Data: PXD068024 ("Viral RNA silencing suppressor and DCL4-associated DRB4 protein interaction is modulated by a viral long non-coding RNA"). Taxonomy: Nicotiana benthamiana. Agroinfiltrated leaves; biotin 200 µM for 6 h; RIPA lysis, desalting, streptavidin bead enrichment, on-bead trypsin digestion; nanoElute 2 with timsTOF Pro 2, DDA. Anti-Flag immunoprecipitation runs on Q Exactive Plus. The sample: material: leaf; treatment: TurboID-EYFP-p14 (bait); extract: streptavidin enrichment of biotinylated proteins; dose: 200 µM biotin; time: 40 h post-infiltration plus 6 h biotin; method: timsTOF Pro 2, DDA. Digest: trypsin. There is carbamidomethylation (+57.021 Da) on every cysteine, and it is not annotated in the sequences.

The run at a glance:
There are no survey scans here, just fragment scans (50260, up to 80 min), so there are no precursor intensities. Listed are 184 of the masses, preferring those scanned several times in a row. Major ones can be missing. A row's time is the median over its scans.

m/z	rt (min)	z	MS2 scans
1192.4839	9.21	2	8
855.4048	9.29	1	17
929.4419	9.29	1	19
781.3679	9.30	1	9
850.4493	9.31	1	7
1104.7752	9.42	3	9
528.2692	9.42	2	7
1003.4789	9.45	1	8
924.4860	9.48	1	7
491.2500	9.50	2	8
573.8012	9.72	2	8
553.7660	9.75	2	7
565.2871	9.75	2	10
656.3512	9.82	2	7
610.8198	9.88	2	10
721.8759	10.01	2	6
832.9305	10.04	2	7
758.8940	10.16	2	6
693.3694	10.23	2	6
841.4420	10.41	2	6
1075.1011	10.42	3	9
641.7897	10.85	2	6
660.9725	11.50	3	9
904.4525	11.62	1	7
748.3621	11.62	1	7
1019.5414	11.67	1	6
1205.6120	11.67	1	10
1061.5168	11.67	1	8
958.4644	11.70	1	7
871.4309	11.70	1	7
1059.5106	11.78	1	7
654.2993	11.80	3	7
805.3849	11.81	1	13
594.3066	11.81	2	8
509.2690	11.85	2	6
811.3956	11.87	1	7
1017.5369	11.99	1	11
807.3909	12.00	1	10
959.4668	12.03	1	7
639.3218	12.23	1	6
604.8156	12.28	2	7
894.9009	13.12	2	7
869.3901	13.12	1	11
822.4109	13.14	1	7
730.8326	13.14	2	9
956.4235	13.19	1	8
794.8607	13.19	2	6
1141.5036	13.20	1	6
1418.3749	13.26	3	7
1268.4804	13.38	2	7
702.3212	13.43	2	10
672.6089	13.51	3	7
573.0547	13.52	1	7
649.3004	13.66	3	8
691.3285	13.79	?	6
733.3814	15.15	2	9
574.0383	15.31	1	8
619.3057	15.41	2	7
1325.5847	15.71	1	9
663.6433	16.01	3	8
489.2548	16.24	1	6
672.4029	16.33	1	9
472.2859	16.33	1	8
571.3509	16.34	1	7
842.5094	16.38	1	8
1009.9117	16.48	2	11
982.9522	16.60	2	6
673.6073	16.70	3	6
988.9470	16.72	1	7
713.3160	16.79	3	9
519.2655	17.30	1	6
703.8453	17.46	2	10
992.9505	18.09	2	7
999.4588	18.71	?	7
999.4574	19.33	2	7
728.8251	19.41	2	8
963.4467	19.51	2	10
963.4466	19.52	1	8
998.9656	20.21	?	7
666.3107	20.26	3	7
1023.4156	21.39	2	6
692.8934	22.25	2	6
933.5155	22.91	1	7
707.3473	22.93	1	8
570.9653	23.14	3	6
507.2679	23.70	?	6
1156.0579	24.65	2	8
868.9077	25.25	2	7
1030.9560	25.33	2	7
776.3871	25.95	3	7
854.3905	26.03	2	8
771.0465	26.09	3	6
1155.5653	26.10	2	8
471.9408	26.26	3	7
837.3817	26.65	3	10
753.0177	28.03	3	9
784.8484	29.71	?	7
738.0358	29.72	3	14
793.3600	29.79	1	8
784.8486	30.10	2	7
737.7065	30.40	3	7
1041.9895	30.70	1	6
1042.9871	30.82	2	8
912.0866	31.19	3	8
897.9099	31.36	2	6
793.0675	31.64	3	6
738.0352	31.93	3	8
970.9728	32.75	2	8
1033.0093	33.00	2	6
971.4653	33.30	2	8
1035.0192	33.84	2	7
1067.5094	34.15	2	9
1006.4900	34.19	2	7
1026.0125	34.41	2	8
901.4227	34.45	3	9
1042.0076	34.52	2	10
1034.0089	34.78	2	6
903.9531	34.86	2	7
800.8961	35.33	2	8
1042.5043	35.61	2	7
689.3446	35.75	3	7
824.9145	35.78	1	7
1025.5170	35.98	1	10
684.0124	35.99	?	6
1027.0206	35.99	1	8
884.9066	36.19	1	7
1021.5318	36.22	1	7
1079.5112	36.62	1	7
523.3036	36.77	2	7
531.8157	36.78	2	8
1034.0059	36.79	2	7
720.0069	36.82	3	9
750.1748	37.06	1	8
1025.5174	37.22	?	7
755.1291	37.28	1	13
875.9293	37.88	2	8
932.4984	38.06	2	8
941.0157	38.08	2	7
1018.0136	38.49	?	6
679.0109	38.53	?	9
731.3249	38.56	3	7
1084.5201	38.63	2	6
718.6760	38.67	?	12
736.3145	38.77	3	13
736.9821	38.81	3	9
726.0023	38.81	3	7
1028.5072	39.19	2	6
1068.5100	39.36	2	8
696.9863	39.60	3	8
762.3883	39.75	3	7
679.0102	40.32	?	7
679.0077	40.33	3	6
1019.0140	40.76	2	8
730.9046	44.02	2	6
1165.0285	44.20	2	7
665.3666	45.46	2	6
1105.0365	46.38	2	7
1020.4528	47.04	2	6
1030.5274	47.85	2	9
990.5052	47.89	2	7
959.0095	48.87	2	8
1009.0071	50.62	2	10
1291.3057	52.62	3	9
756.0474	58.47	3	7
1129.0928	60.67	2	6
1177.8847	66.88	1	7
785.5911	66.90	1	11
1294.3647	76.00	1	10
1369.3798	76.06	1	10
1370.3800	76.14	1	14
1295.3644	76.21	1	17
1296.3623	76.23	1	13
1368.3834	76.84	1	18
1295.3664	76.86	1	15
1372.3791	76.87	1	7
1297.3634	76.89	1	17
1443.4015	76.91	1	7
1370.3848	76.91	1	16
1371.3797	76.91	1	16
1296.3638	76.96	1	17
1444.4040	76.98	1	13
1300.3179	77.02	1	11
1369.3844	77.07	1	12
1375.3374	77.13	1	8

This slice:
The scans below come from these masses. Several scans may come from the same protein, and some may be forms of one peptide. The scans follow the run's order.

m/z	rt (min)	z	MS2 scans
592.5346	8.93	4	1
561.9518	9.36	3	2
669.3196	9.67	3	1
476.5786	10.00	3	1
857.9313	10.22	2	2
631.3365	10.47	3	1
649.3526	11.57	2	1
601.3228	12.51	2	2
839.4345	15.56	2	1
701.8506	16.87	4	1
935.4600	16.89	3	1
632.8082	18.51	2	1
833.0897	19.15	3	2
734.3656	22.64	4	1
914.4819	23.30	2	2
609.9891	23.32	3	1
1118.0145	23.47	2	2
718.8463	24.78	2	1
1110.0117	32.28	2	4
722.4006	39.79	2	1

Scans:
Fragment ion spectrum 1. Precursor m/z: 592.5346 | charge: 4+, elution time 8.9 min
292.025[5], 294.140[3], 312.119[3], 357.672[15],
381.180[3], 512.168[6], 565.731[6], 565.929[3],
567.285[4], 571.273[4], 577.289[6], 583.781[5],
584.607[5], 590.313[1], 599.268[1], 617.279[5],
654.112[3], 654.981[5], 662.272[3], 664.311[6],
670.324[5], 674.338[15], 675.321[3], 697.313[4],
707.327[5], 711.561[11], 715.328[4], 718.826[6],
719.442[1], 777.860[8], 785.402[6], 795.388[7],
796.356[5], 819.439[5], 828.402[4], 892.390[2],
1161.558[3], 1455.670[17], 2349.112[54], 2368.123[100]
Candidate sequences:
- EKTEEPVVEEKHEEPATEEK, good
Protein: Uncharacterized protein LOC107830500 isoform X1 (LOC107830500, A0A1S4DJK2, Nicotiana tabacum)
Annotation: b6++ at 357.672, y5 at 577.289, b5-H2O at 599.268, b5 at 617.279, b17+++ at 654.981, y17+++ at 670.324, y6 at 674.338, b6-NH3 at 697.313, y13++ at 777.860, b7-H2O at 795.388, y12 at 1455.670

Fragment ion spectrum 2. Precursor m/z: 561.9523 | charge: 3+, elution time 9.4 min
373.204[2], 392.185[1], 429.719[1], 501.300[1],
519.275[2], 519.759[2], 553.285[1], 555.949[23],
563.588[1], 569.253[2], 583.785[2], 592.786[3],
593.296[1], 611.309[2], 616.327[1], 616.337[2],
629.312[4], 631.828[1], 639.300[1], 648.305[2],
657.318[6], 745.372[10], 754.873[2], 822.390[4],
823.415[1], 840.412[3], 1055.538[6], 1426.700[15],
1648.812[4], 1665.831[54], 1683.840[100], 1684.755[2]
Candidate sequences:
- EKLEEPNVEDKPEK, firm
Protein: Uncharacterized protein LOC107830500 isoform X1 (LOC107830500, A0A1S4DJK2, Nicotiana tabacum)
Annotation: y3 at 373.204, y4 at 501.300, y9-H2O++ at 519.275, y9-NH3++ at 519.759, precursor-H2O+++ at 555.949, y10-H2O++ at 583.785, y10++ at 592.786, b5-H2O at 611.309, y5 at 616.327, b5 at 629.312, y11-H2O++ at 648.305, y11++ at 657.318, y6 at 745.372, b7-H2O at 822.390, b7 at 840.412, y9 at 1055.538, y12 at 1426.700, precursor at 1683.840

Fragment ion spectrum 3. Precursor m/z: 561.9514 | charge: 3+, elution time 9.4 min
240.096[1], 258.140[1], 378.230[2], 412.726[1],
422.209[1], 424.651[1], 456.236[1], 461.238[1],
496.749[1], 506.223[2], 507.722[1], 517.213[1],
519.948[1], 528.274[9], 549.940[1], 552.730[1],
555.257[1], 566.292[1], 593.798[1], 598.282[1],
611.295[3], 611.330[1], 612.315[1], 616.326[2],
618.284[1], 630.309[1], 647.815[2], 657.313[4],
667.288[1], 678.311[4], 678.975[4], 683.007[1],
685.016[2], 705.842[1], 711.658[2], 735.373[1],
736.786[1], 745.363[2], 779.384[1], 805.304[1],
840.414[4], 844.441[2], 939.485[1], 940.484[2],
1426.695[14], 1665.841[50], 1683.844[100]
The same precursor as scan 2 and at about the same time. Shared peaks include that scan's b7, y5, y6, y11++ and y12.
Candidate sequences:
- EKLEEPNVEDKPEK, good
Protein: Uncharacterized protein LOC107830500 isoform X1 (LOC107830500, A0A1S4DJK2, Nicotiana tabacum)
Annotation: b2 at 258.140, b8-H2O++ at 461.238, y9++ at 528.274, b5-H2O at 611.295, y5 at 616.326, b11-NH3++ at 647.815, y11++ at 657.313, y6 at 745.363, b7 at 840.414, y7 at 844.441, b8 at 939.485, y8-H2O at 940.484, y12 at 1426.695, precursor at 1683.844

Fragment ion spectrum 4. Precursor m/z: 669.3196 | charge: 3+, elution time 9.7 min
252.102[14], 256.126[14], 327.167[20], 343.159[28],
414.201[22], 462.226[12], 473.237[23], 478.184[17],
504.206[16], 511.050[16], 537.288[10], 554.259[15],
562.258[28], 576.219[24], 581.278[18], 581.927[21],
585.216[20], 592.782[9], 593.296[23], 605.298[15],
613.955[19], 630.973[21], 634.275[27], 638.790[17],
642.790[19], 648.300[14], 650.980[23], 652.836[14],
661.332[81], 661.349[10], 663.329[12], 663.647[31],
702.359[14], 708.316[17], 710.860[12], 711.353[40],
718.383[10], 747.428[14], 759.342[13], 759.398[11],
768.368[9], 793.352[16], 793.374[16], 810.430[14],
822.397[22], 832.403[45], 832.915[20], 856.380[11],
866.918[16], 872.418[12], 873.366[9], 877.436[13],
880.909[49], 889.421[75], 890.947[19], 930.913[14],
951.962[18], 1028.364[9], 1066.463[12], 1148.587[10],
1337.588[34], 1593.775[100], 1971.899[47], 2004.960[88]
Candidate sequences:
- DINAGDGTNKNIMEKEEK, good
Protein: Uncharacterized protein LOC107830500 isoform X1 (LOC107830500, A0A1S4DJK2, Nicotiana tabacum)
Annotation: b3 at 343.159, b4 at 414.201, y17+++ at 630.973, precursor-H2O+++ at 663.329, precursor-NH3+++ at 663.647, y12-NH3++ at 702.359, y12++ at 710.860, y13++ at 768.368, y6 at 793.374, y15++ at 832.403, y16-NH3++ at 880.909, y16++ at 889.421, y9 at 1148.587

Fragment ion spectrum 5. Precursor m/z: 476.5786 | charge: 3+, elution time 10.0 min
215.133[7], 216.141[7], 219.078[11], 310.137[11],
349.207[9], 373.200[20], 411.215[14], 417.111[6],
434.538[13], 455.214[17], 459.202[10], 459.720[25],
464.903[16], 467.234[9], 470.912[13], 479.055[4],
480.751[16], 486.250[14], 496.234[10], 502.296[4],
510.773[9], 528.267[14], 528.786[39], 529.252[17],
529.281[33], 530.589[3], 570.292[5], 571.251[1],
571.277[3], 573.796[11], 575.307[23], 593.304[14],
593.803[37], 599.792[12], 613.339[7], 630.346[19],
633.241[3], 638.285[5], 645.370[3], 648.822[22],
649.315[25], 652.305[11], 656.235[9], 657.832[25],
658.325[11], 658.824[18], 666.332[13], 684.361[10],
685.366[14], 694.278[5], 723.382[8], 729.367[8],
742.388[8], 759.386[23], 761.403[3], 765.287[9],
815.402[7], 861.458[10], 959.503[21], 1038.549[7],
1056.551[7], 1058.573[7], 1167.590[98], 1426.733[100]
Candidate sequences:
- LEEPTVEEKPEK, firm
Protein: Uncharacterized protein LOC107830500 isoform X1 (LOC107830500, A0A1S4DJK2, Nicotiana tabacum)
Annotation: precursor-NH3+++ at 470.912, b9++ at 528.267, y9++ at 528.786, y10++ at 593.304, y5 at 630.346, y11-H2O++ at 648.822, y11-NH3++ at 649.315, y11++ at 657.832, int. PTVEEK at 684.361, y6 at 759.386, y8 at 959.503, y9-H2O at 1038.549, y9 at 1056.551, y10-H2O at 1167.590

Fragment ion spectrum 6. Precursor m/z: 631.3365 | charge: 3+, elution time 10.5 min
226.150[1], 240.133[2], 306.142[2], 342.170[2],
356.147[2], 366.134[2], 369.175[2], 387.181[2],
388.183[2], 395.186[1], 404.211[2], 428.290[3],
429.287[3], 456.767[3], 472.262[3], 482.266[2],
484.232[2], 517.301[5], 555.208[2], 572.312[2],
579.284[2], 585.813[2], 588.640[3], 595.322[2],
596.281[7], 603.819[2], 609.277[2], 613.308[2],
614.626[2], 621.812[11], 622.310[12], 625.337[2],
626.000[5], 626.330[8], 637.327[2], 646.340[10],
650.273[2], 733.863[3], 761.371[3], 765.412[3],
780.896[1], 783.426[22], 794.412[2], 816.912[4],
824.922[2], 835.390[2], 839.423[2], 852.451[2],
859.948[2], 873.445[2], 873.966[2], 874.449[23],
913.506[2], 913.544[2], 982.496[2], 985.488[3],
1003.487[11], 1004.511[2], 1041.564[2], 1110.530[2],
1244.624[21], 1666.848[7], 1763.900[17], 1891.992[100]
Candidate sequences:
- KPEEPVATEKPEEPAIK, firm
Protein: Uncharacterized protein LOC107830500 isoform X1 (LOC107830500, A0A1S4DJK2, Nicotiana tabacum)
Annotation: y4 at 428.290, b4 at 484.232, y16+++ at 588.640, b11++ at 603.819, precursor-H2O+++ at 625.337, y7-H2O at 765.412, y7 at 783.426, b15++ at 816.912, y15-H2O++ at 824.922, b8 at 852.451, b16++ at 873.445, y15 at 1666.848, y16 at 1763.900, precursor at 1891.992
Looks chimeric with: EKELDELQEK, charge 2, m/z 630.82; its peaks: y3 at 404.211, y5 at 646.340, y7 at 874.449, y8 at 1003.487

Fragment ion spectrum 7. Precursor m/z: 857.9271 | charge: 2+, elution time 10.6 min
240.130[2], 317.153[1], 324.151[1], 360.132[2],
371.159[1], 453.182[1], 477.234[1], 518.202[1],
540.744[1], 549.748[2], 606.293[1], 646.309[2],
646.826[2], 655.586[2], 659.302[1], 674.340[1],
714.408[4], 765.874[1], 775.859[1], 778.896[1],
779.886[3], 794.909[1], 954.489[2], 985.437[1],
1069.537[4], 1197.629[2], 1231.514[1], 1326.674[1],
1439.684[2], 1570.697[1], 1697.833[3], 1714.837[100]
Candidate sequences:
- SATEEKPEEPIVEEK, firm
Protein: a variant or close relative of Uncharacterized protein LOC107830500 isoform X1 (LOC107830500, A0A1S4DJK2, Nicotiana tabacum)
Annotation: b4-H2O at 371.159, b5 at 518.202, b10-H2O++ at 540.744, b10++ at 549.748, b11++ at 606.293, b6 at 646.309, b12-H2O++ at 646.826, y6 at 714.408, b14-H2O++ at 775.859, y13++ at 778.896, y8-H2O at 954.489, y9 at 1069.537, y10 at 1197.629, y11 at 1326.674, b13 at 1439.684, precursor at 1714.837

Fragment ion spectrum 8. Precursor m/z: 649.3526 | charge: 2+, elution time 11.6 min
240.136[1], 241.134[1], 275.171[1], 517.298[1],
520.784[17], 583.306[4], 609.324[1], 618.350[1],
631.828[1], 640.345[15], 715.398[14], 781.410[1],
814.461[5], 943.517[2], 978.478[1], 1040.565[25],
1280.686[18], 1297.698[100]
Candidate sequences:
- EKPEVPTIEQK, firm
Protein: a variant or close relative of Uncharacterized protein LOC107830500 isoform X1 (LOC107830500, A0A1S4DJK2, Nicotiana tabacum)
Annotation: b2-H2O at 240.136, y2 at 275.171, y4 at 517.298, y9++ at 520.784, b5 at 583.306, y5 at 618.350, precursor-H2O++ at 640.345, y6 at 715.398, b7 at 781.410, y7 at 814.461, y8 at 943.517, y9 at 1040.565, precursor at 1297.698

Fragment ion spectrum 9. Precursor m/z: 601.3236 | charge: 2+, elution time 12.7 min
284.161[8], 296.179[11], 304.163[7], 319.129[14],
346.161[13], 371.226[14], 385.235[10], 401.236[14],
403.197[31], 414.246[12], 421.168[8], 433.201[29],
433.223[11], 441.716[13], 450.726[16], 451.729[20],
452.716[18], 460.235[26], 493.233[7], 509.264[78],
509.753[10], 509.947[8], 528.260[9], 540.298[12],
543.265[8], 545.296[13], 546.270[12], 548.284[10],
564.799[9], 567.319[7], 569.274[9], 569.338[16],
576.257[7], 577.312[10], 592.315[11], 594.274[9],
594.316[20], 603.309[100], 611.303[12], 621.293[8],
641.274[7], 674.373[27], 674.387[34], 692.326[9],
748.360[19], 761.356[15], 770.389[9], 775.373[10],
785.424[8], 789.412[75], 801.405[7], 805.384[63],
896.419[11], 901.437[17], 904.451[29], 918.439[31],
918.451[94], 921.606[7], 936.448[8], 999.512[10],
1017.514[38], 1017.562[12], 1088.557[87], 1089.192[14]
Candidate sequences:
- LAVEDKLEER, firm
Protein: Uncharacterized protein LOC107830500 isoform X1 (LOC107830500, A0A1S4DJK2, Nicotiana tabacum)
Annotation: y2 at 304.163, int. KLE at 371.226, y3 at 433.201, y7-H2O++ at 450.726, y8++ at 509.264, b5 at 528.260, precursor-H2O++ at 592.315, y5 at 674.387, y6 at 789.412, y7-NH3 at 901.437, y7 at 918.451, y8-H2O at 999.512, y8 at 1017.514, y9 at 1088.557

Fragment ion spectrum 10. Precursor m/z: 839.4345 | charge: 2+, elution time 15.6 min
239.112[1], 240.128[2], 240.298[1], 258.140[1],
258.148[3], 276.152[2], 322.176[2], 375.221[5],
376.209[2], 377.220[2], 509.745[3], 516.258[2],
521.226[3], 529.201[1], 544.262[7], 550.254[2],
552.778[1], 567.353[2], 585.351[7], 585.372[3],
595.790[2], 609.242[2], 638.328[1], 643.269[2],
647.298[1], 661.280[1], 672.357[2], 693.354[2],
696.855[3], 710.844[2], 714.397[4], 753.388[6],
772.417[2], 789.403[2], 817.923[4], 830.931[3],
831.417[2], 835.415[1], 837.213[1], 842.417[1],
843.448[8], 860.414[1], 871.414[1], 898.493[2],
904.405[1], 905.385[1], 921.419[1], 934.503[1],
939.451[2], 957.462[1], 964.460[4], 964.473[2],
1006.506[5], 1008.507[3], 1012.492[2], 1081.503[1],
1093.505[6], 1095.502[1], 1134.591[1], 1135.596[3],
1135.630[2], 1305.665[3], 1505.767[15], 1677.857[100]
Candidate sequences:
- PTIEEKHEEPIVEK, fair
Protein: Uncharacterized protein LOC107830500 isoform X1 (LOC107830500, A0A1S4DJK2, Nicotiana tabacum), if the peptide is right
Annotation: y2-H2O at 258.148, y2 at 276.152, y3 at 375.221, y5-H2O at 567.353, y5 at 585.351, b10++ at 595.790, b12-NH3++ at 693.354, y6 at 714.397, precursor-NH3++ at 830.931, b7 at 835.415, y7 at 843.448, b8 at 964.473, b9 at 1093.505, precursor at 1677.857

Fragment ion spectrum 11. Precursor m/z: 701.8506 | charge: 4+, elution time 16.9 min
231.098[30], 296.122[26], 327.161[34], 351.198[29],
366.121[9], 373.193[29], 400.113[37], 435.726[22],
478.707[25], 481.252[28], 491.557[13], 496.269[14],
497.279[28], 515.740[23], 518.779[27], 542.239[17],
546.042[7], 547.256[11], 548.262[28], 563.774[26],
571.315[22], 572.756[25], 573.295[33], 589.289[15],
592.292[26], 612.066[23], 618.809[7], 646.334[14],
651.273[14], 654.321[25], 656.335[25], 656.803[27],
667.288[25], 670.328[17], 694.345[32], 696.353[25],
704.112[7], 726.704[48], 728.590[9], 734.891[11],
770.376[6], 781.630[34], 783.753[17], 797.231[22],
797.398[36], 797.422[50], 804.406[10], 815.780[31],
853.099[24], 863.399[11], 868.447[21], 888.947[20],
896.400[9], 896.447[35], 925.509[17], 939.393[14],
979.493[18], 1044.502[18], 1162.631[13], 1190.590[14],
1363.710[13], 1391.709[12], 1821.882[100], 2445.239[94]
Candidate sequences:
- TEEPAVEVKPEEPSVEEKPEEPAVR, good
Protein: Uncharacterized protein LOC107830500 isoform X1 (LOC107830500, A0A1S4DJK2, Nicotiana tabacum)
Annotation: b2 at 231.098, y9-H2O++ at 518.779, y5 at 571.315, y10++ at 592.292, y22++++ at 612.066, y19+++ at 726.704, y7 at 797.422, y8 at 925.509, b19-NH3++ at 1044.502, y16 at 1821.882, y22 at 2445.239

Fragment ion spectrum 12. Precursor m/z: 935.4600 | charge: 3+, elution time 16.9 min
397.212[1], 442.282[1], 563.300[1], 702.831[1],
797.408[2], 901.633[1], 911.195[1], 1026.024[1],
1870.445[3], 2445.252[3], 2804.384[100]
Candidate sequences:
- TEEPAVEVKPEEPSVEEKPEEPAVR, tentative
Protein: Uncharacterized protein LOC107830500 isoform X1 (LOC107830500, A0A1S4DJK2, Nicotiana tabacum), if the peptide is right
Annotation: y4 at 442.282, y7 at 797.408, y22 at 2445.252, precursor at 2804.384

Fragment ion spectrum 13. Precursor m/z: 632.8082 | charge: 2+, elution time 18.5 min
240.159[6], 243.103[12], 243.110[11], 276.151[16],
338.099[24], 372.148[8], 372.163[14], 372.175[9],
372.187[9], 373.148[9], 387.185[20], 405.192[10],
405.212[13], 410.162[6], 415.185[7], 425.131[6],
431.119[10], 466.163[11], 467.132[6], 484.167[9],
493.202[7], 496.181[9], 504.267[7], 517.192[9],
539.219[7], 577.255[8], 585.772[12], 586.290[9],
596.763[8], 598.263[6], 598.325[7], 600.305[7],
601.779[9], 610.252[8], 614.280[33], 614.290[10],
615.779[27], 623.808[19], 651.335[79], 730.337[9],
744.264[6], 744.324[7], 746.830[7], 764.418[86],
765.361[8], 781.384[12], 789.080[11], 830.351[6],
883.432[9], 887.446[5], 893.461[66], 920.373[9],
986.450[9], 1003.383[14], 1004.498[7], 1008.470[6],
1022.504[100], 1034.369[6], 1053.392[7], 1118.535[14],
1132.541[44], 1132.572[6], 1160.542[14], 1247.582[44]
Candidate sequences:
- NQEELFVEEK, firm
Protein: Uncharacterized protein LOC107830500 isoform X1 (LOC107830500, A0A1S4DJK2, Nicotiana tabacum)
Annotation: b2 at 243.110, y2 at 276.151, b3 at 372.148, int. EEL at 372.175, y3-H2O at 387.185, y3 at 405.192, b4-NH3 at 484.167, y4 at 504.267, b5 at 614.280, precursor-H2O++ at 623.808, y5 at 651.335, b6-NH3 at 744.324, y6 at 764.418, y7 at 893.461, y8-H2O at 1004.498, y8 at 1022.504, y9-H2O at 1132.541

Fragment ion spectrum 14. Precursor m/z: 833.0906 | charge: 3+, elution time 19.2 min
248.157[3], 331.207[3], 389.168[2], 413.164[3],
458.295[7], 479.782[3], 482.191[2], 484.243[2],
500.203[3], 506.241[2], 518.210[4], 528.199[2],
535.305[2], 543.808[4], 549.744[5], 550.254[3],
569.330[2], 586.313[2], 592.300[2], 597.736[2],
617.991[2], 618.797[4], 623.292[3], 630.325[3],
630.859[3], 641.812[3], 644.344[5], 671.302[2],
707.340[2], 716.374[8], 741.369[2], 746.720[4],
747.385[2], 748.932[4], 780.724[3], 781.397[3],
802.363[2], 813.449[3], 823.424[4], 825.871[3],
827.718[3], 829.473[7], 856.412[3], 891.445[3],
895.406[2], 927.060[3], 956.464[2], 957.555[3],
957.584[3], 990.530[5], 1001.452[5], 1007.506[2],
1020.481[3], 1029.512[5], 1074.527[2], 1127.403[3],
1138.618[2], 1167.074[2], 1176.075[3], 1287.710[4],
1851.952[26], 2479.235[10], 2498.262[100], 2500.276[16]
Candidate sequences:
- SATEEKPEEPIAEEKLEEPTLK, firm
Protein: Uncharacterized protein LOC107830500 isoform X1 (LOC107830500, A0A1S4DJK2, Nicotiana tabacum)
Annotation: b4 at 389.168, y4 at 458.295, int. EEKP at 484.243, b5-H2O at 500.203, b5 at 518.210, y9++ at 543.808, b10++ at 549.744, y5-H2O at 569.330, b12++ at 641.812, y6 at 716.374, y19+++ at 746.720, y14++ at 813.449, y7 at 829.473, b16++ at 891.445, y8 at 957.555, y17++ at 990.530, b9 at 1001.452, b18++ at 1020.481, b21-H2O++ at 1167.074, b21++ at 1176.075, y16 at 1851.952

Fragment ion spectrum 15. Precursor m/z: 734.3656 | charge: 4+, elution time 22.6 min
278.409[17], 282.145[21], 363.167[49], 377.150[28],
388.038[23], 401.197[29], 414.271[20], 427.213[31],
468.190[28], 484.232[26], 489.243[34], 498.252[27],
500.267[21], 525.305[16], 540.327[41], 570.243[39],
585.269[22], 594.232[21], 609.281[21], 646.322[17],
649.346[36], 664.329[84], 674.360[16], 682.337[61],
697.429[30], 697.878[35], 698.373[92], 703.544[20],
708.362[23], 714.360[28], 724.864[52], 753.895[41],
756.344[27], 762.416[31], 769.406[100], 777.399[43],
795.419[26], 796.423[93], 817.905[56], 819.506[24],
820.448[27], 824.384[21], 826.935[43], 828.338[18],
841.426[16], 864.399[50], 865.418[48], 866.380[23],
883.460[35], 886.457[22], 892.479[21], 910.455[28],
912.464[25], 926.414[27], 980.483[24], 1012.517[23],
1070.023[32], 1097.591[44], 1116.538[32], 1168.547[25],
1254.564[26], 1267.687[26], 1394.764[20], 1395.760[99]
Candidate sequences:
- KPEEPTIDEELEEPTVAEKPEEPAVK isolated at M+1, good
Protein: Uncharacterized protein LOC107830500 isoform X1 (LOC107830500, A0A1S4DJK2, Nicotiana tabacum)
Annotation: b5-H2O++ at 282.145, y4 at 414.271, b4 at 484.232, y5-H2O at 525.305, y12++ at 649.346, b6-H2O at 664.329, b6 at 682.337, y13++ at 697.878, y14-NH3++ at 753.895, y14++ at 762.416, y7 at 769.406, b7-H2O at 777.399, b7 at 795.419, b7 M+1 at 796.423, y15-H2O++ at 817.905, y15++ at 826.935, y16++ at 883.460, b8 at 910.455, y18++ at 1012.517, y19++ at 1070.023, y10 at 1097.591, b10 at 1168.547, y13 at 1394.764, y13 M+1 at 1395.760

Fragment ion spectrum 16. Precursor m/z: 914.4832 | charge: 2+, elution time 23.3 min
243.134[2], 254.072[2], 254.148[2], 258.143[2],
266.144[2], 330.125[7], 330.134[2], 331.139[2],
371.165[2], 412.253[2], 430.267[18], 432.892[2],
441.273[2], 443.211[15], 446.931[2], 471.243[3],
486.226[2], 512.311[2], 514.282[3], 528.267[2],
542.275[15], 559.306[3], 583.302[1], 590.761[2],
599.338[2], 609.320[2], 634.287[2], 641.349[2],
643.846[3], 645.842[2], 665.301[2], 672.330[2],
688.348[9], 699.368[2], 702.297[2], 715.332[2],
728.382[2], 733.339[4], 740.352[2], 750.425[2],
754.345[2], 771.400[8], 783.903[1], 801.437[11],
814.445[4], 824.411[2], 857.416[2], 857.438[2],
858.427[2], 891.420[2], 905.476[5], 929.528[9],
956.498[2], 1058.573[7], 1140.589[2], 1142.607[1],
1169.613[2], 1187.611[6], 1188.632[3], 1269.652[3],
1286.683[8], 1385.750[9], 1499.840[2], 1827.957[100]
Candidate sequences:
- AEELVVEEKLEEPSVK, firm
Protein: a variant or close relative of Uncharacterized protein LOC107830500 isoform X1 (LOC107830500, A0A1S4DJK2, Nicotiana tabacum)
Annotation: b3 at 330.134, y4-H2O at 412.253, y4 at 430.267, int. ELVV at 441.273, b4 at 443.211, int. EELV at 471.243, b5 at 542.275, y5 at 559.306, b6 at 641.349, y11++ at 643.846, y6 at 688.348, y7 at 801.437, y14++ at 814.445, precursor-H2O++ at 905.476, y8 at 929.528, y9 at 1058.573, y10-H2O at 1169.613, y10 at 1187.611, b11 at 1269.652, y11 at 1286.683, y12 at 1385.750, precursor at 1827.957

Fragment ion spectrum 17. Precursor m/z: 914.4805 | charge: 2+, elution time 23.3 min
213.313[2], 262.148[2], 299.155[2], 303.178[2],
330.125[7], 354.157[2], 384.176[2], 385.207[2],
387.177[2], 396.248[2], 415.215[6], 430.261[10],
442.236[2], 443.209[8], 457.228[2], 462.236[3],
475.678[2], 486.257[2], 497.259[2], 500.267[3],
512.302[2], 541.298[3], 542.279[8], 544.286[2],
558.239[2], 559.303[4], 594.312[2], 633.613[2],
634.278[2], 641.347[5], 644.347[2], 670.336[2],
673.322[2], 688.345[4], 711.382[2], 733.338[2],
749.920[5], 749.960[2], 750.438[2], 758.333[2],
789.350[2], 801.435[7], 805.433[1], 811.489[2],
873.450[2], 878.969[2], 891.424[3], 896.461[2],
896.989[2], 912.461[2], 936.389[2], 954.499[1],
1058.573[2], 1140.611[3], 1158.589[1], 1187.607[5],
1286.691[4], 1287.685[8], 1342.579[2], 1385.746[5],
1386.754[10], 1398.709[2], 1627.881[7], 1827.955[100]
The same precursor as scan 16 and at about the same time. Shared peaks include scan 16's y4, y5, y6, y7, y9, y10, y11 and y12.
Candidate sequences:
- AEELVVEEKLEEPSVK, firm
Protein: a variant or close relative of Uncharacterized protein LOC107830500 isoform X1 (LOC107830500, A0A1S4DJK2, Nicotiana tabacum)
Annotation: b3 at 330.125, a4 at 415.215, y4 at 430.261, b4 at 443.209, int. VVEE at 457.228, int. VEEK at 486.257, int. EEKL at 500.267, y5-H2O at 541.298, b5 at 542.279, y5 at 559.303, y10++ at 594.312, b6 at 641.347, y6-H2O at 670.336, y6 at 688.345, y13++ at 749.920, y7 at 801.435, y14-H2O++ at 805.433, y15++ at 878.969, y9 at 1058.573, b10 at 1140.611, y10 at 1187.607, y11 at 1286.691, y12 at 1385.746, b12 at 1398.709, y14 at 1627.881, precursor at 1827.955

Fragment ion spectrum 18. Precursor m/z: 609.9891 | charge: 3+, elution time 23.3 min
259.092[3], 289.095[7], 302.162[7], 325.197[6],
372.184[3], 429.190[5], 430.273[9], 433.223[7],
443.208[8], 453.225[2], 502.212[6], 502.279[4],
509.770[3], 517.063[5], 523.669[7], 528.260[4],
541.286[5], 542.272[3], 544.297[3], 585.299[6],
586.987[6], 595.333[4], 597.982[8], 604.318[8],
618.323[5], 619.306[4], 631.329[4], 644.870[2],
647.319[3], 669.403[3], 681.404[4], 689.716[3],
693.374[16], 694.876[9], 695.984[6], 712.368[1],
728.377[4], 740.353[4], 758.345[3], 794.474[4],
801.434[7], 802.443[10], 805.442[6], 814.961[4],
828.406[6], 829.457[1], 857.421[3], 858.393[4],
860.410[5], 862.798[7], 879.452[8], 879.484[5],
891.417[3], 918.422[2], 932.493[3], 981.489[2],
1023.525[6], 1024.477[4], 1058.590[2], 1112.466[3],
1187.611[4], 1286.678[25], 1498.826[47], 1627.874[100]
The same neutral mass as scan 17, in a different charge state and at about the same time. The peaks in common include scan 17's b4, b5, y7, y9, y10, y11 and y14.
Candidate sequences:
- AEELVVEEKLEEPSVK, firm
Protein: a variant or close relative of Uncharacterized protein LOC107830500 isoform X1 (LOC107830500, A0A1S4DJK2, Nicotiana tabacum)
Annotation: int. EE at 259.092, y4 at 430.273, b4 at 443.208, b5 at 542.272, y10-H2O++ at 585.299, precursor-NH3+++ at 604.318, y12++ at 693.374, y7 at 801.434, y14-H2O++ at 805.442, y9 at 1058.590, y10 at 1187.611, y11 at 1286.678, y13 at 1498.826, y14 at 1627.874

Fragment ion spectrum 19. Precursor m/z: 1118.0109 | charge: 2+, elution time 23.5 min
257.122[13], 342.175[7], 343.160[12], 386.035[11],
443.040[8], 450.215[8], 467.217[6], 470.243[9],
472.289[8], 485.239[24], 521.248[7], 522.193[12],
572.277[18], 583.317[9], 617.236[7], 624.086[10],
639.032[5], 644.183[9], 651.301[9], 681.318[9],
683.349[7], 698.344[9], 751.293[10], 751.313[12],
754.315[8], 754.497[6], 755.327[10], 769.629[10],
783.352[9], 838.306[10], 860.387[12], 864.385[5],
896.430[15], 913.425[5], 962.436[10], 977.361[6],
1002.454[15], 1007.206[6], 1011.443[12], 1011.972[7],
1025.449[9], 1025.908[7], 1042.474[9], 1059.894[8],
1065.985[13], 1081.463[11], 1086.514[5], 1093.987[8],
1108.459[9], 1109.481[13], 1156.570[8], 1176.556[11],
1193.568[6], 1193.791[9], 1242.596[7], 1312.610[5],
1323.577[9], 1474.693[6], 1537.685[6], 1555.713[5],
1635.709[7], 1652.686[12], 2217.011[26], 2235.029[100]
Candidate sequences:
- NVQQLDSQEISEIDDAM(ox)QR, firm
Protein: a variant or close relative of Uncharacterized protein LOC107830500 isoform X1 (LOC107830500, A0A1S4DJK2, Nicotiana tabacum)
Annotation: b3 at 342.175, y3 at 450.215, b4 at 470.243, y4 at 521.248, y5-CH4SO at 572.277, b5 at 583.317, b6-NH3 at 681.318, b6 at 698.344, y6 at 751.313, y7 at 864.385, b8 at 913.425, y17-H2O++ at 1002.454, y17++ at 1011.443, b9-NH3 at 1025.449, b9 at 1042.474, precursor-NH3++ at 1109.481, y10 at 1193.568, b11 at 1242.596, y13 at 1537.685, y14-NH3 at 1635.709, y14 at 1652.686

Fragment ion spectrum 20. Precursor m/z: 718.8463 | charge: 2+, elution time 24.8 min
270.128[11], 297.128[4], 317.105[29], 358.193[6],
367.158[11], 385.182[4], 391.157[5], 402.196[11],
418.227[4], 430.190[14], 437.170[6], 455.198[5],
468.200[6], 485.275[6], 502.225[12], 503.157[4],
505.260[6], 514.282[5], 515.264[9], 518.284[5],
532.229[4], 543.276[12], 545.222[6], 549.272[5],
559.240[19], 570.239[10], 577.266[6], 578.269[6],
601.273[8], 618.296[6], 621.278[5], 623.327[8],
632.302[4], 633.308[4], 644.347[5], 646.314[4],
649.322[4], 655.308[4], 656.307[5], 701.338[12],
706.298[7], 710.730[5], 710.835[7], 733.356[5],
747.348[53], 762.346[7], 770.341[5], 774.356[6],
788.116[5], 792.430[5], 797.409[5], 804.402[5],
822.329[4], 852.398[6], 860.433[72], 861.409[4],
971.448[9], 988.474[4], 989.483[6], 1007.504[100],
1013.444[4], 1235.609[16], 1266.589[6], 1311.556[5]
Candidate sequences:
- SNDIFLENEVEK, good
Protein: a variant or close relative of Uncharacterized protein LOC107830500 isoform X1 (LOC107830500, A0A1S4DJK2, Nicotiana tabacum)
Annotation: b3 at 317.105, y3-NH3 at 358.193, a4 at 402.196, b4 at 430.190, b5-H2O at 559.240, b5 at 577.266, y5-NH3 at 601.273, y5 at 618.296, y6 at 747.348, y7 at 860.433, y8-H2O at 989.483, y8 at 1007.504, y10 at 1235.609

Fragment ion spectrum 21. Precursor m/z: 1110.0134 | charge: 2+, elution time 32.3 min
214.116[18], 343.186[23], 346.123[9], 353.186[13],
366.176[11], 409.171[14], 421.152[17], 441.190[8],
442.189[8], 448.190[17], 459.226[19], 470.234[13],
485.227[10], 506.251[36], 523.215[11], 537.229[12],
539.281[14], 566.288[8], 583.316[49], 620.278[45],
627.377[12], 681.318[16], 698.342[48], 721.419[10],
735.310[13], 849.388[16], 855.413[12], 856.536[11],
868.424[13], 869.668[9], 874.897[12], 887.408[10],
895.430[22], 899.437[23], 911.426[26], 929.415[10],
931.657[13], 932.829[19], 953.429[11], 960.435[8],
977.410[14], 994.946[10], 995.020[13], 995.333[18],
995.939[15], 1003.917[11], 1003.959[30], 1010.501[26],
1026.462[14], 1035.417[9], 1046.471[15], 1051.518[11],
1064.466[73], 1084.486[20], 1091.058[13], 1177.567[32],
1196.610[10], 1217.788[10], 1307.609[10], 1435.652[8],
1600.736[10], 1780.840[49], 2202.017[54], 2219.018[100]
Relative to scan 19, the neutral mass is about 15.99 Da lighter. The peaks in common include that scan's b4, b5 and b6. Shifted by that mass: that scan's y6 to 735.310.
Candidate sequences:
- NVQQLDSQEISEIDDAMQR, good
Protein: a variant or close relative of Uncharacterized protein LOC107830500 isoform X1 (LOC107830500, A0A1S4DJK2, Nicotiana tabacum)
Annotation: b2 at 214.116, b4 at 470.234, b5-NH3 at 566.288, b5 at 583.316, y5 at 620.278, b6-NH3 at 681.318, b6 at 698.342, y6 at 735.310, b8-H2O at 895.430, y17-NH3++ at 994.946, y9 at 1064.466, precursor at 2219.018

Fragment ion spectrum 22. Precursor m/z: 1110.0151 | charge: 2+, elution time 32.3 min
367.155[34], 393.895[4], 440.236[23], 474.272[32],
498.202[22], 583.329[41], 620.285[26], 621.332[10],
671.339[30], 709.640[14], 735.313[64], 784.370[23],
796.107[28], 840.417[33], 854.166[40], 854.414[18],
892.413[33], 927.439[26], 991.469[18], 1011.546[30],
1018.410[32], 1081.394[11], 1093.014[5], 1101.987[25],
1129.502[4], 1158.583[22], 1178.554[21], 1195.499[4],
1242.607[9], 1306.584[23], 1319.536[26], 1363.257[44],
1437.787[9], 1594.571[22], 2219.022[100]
The same precursor as scan 21 and at about the same time. The peaks in common include scan 21's b5, y5 and y6.
Candidate sequences:
- NVQQLDSQEISEIDDAMQR, good
Protein: a variant or close relative of Uncharacterized protein LOC107830500 isoform X1 (LOC107830500, A0A1S4DJK2, Nicotiana tabacum)
Annotation: b5 at 583.329, y5 at 620.285, y6 at 735.313, b11 at 1242.607, y11 at 1306.584

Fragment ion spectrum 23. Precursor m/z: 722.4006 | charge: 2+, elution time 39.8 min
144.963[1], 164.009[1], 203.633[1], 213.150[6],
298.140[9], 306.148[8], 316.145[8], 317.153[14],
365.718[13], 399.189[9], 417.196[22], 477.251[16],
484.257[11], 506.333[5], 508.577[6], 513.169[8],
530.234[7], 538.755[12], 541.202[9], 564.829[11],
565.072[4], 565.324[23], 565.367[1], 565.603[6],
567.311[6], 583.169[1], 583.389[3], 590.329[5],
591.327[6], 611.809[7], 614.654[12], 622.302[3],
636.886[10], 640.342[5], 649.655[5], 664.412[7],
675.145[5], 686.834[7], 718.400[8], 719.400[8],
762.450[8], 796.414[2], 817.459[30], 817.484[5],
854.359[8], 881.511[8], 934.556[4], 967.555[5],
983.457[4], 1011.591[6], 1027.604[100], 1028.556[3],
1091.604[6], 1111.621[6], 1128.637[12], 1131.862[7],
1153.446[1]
Candidate sequences:
- DSITPLVQLGAMAK, good
Protein: a variant or close relative of Uncharacterized protein LOC107830500 isoform X1 (LOC107830500, A0A1S4DJK2, Nicotiana tabacum)
Annotation: b3-H2O at 298.140, b3 at 316.145, b4-H2O at 399.189, b4 at 417.196, y5 at 477.251, y11++ at 564.829, y6 at 590.329, y7 at 718.400, y8 at 817.459, b9 at 967.555, y10 at 1027.604, y11-NH3 at 1111.621, y11 at 1128.637

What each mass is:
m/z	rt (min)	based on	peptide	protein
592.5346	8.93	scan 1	EKTEEPVVEEKHEEPATEEK	Uncharacterized protein LOC107830500 isoform X1 (A0A1S4DJK2)
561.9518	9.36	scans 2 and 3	EKLEEPNVEDKPEK	Uncharacterized protein LOC107830500 isoform X1 (A0A1S4DJK2)
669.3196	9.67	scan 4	DINAGDGTNKNIMEKEEK	Uncharacterized protein LOC107830500 isoform X1 (A0A1S4DJK2)
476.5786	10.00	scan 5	LEEPTVEEKPEK	Uncharacterized protein LOC107830500 isoform X1 (A0A1S4DJK2)
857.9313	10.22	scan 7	SATEEKPEEPIVEEK	a variant or close relative of Uncharacterized protein LOC107830500 isoform X1 (A0A1S4DJK2)
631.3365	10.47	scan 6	KPEEPVATEKPEEPAIK	Uncharacterized protein LOC107830500 isoform X1 (A0A1S4DJK2)
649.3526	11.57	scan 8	EKPEVPTIEQK	a variant or close relative of Uncharacterized protein LOC107830500 isoform X1 (A0A1S4DJK2)
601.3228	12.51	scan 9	LAVEDKLEER	Uncharacterized protein LOC107830500 isoform X1 (A0A1S4DJK2)
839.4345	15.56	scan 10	PTIEEKHEEPIVEK (uncertain)	Uncharacterized protein LOC107830500 isoform X1 (A0A1S4DJK2), if the peptide is right
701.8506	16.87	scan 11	TEEPAVEVKPEEPSVEEKPEEPAVR	Uncharacterized protein LOC107830500 isoform X1 (A0A1S4DJK2)
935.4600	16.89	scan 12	TEEPAVEVKPEEPSVEEKPEEPAVR (uncertain)	Uncharacterized protein LOC107830500 isoform X1 (A0A1S4DJK2), if the peptide is right
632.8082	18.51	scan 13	NQEELFVEEK	Uncharacterized protein LOC107830500 isoform X1 (A0A1S4DJK2)
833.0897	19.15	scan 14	SATEEKPEEPIAEEKLEEPTLK	Uncharacterized protein LOC107830500 isoform X1 (A0A1S4DJK2)
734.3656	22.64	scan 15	KPEEPTIDEELEEPTVAEKPEEPAVK isolated at M+1	Uncharacterized protein LOC107830500 isoform X1 (A0A1S4DJK2)
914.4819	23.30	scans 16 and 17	AEELVVEEKLEEPSVK	a variant or close relative of Uncharacterized protein LOC107830500 isoform X1 (A0A1S4DJK2)
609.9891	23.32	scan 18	AEELVVEEKLEEPSVK	a variant or close relative of Uncharacterized protein LOC107830500 isoform X1 (A0A1S4DJK2)
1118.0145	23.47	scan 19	NVQQLDSQEISEIDDAM(ox)QR	a variant or close relative of Uncharacterized protein LOC107830500 isoform X1 (A0A1S4DJK2)
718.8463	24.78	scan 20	SNDIFLENEVEK	a variant or close relative of Uncharacterized protein LOC107830500 isoform X1 (A0A1S4DJK2)
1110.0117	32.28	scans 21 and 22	NVQQLDSQEISEIDDAMQR	a variant or close relative of Uncharacterized protein LOC107830500 isoform X1 (A0A1S4DJK2)
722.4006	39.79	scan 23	DSITPLVQLGAMAK	a variant or close relative of Uncharacterized protein LOC107830500 isoform X1 (A0A1S4DJK2)

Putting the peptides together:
- Scans 1, 2, 3, 4, 5, 6, 7, 8, 9, 11, 13, 14, 15, 16, 17, 18, 19, 20, 21, 22 and 23: 16 peptides of Uncharacterized protein LOC107830500 isoform X1 (LOC107830500, A0A1S4DJK2, Nicotiana tabacum) or of its close relatives. Scans 10 and 12 may belong here too.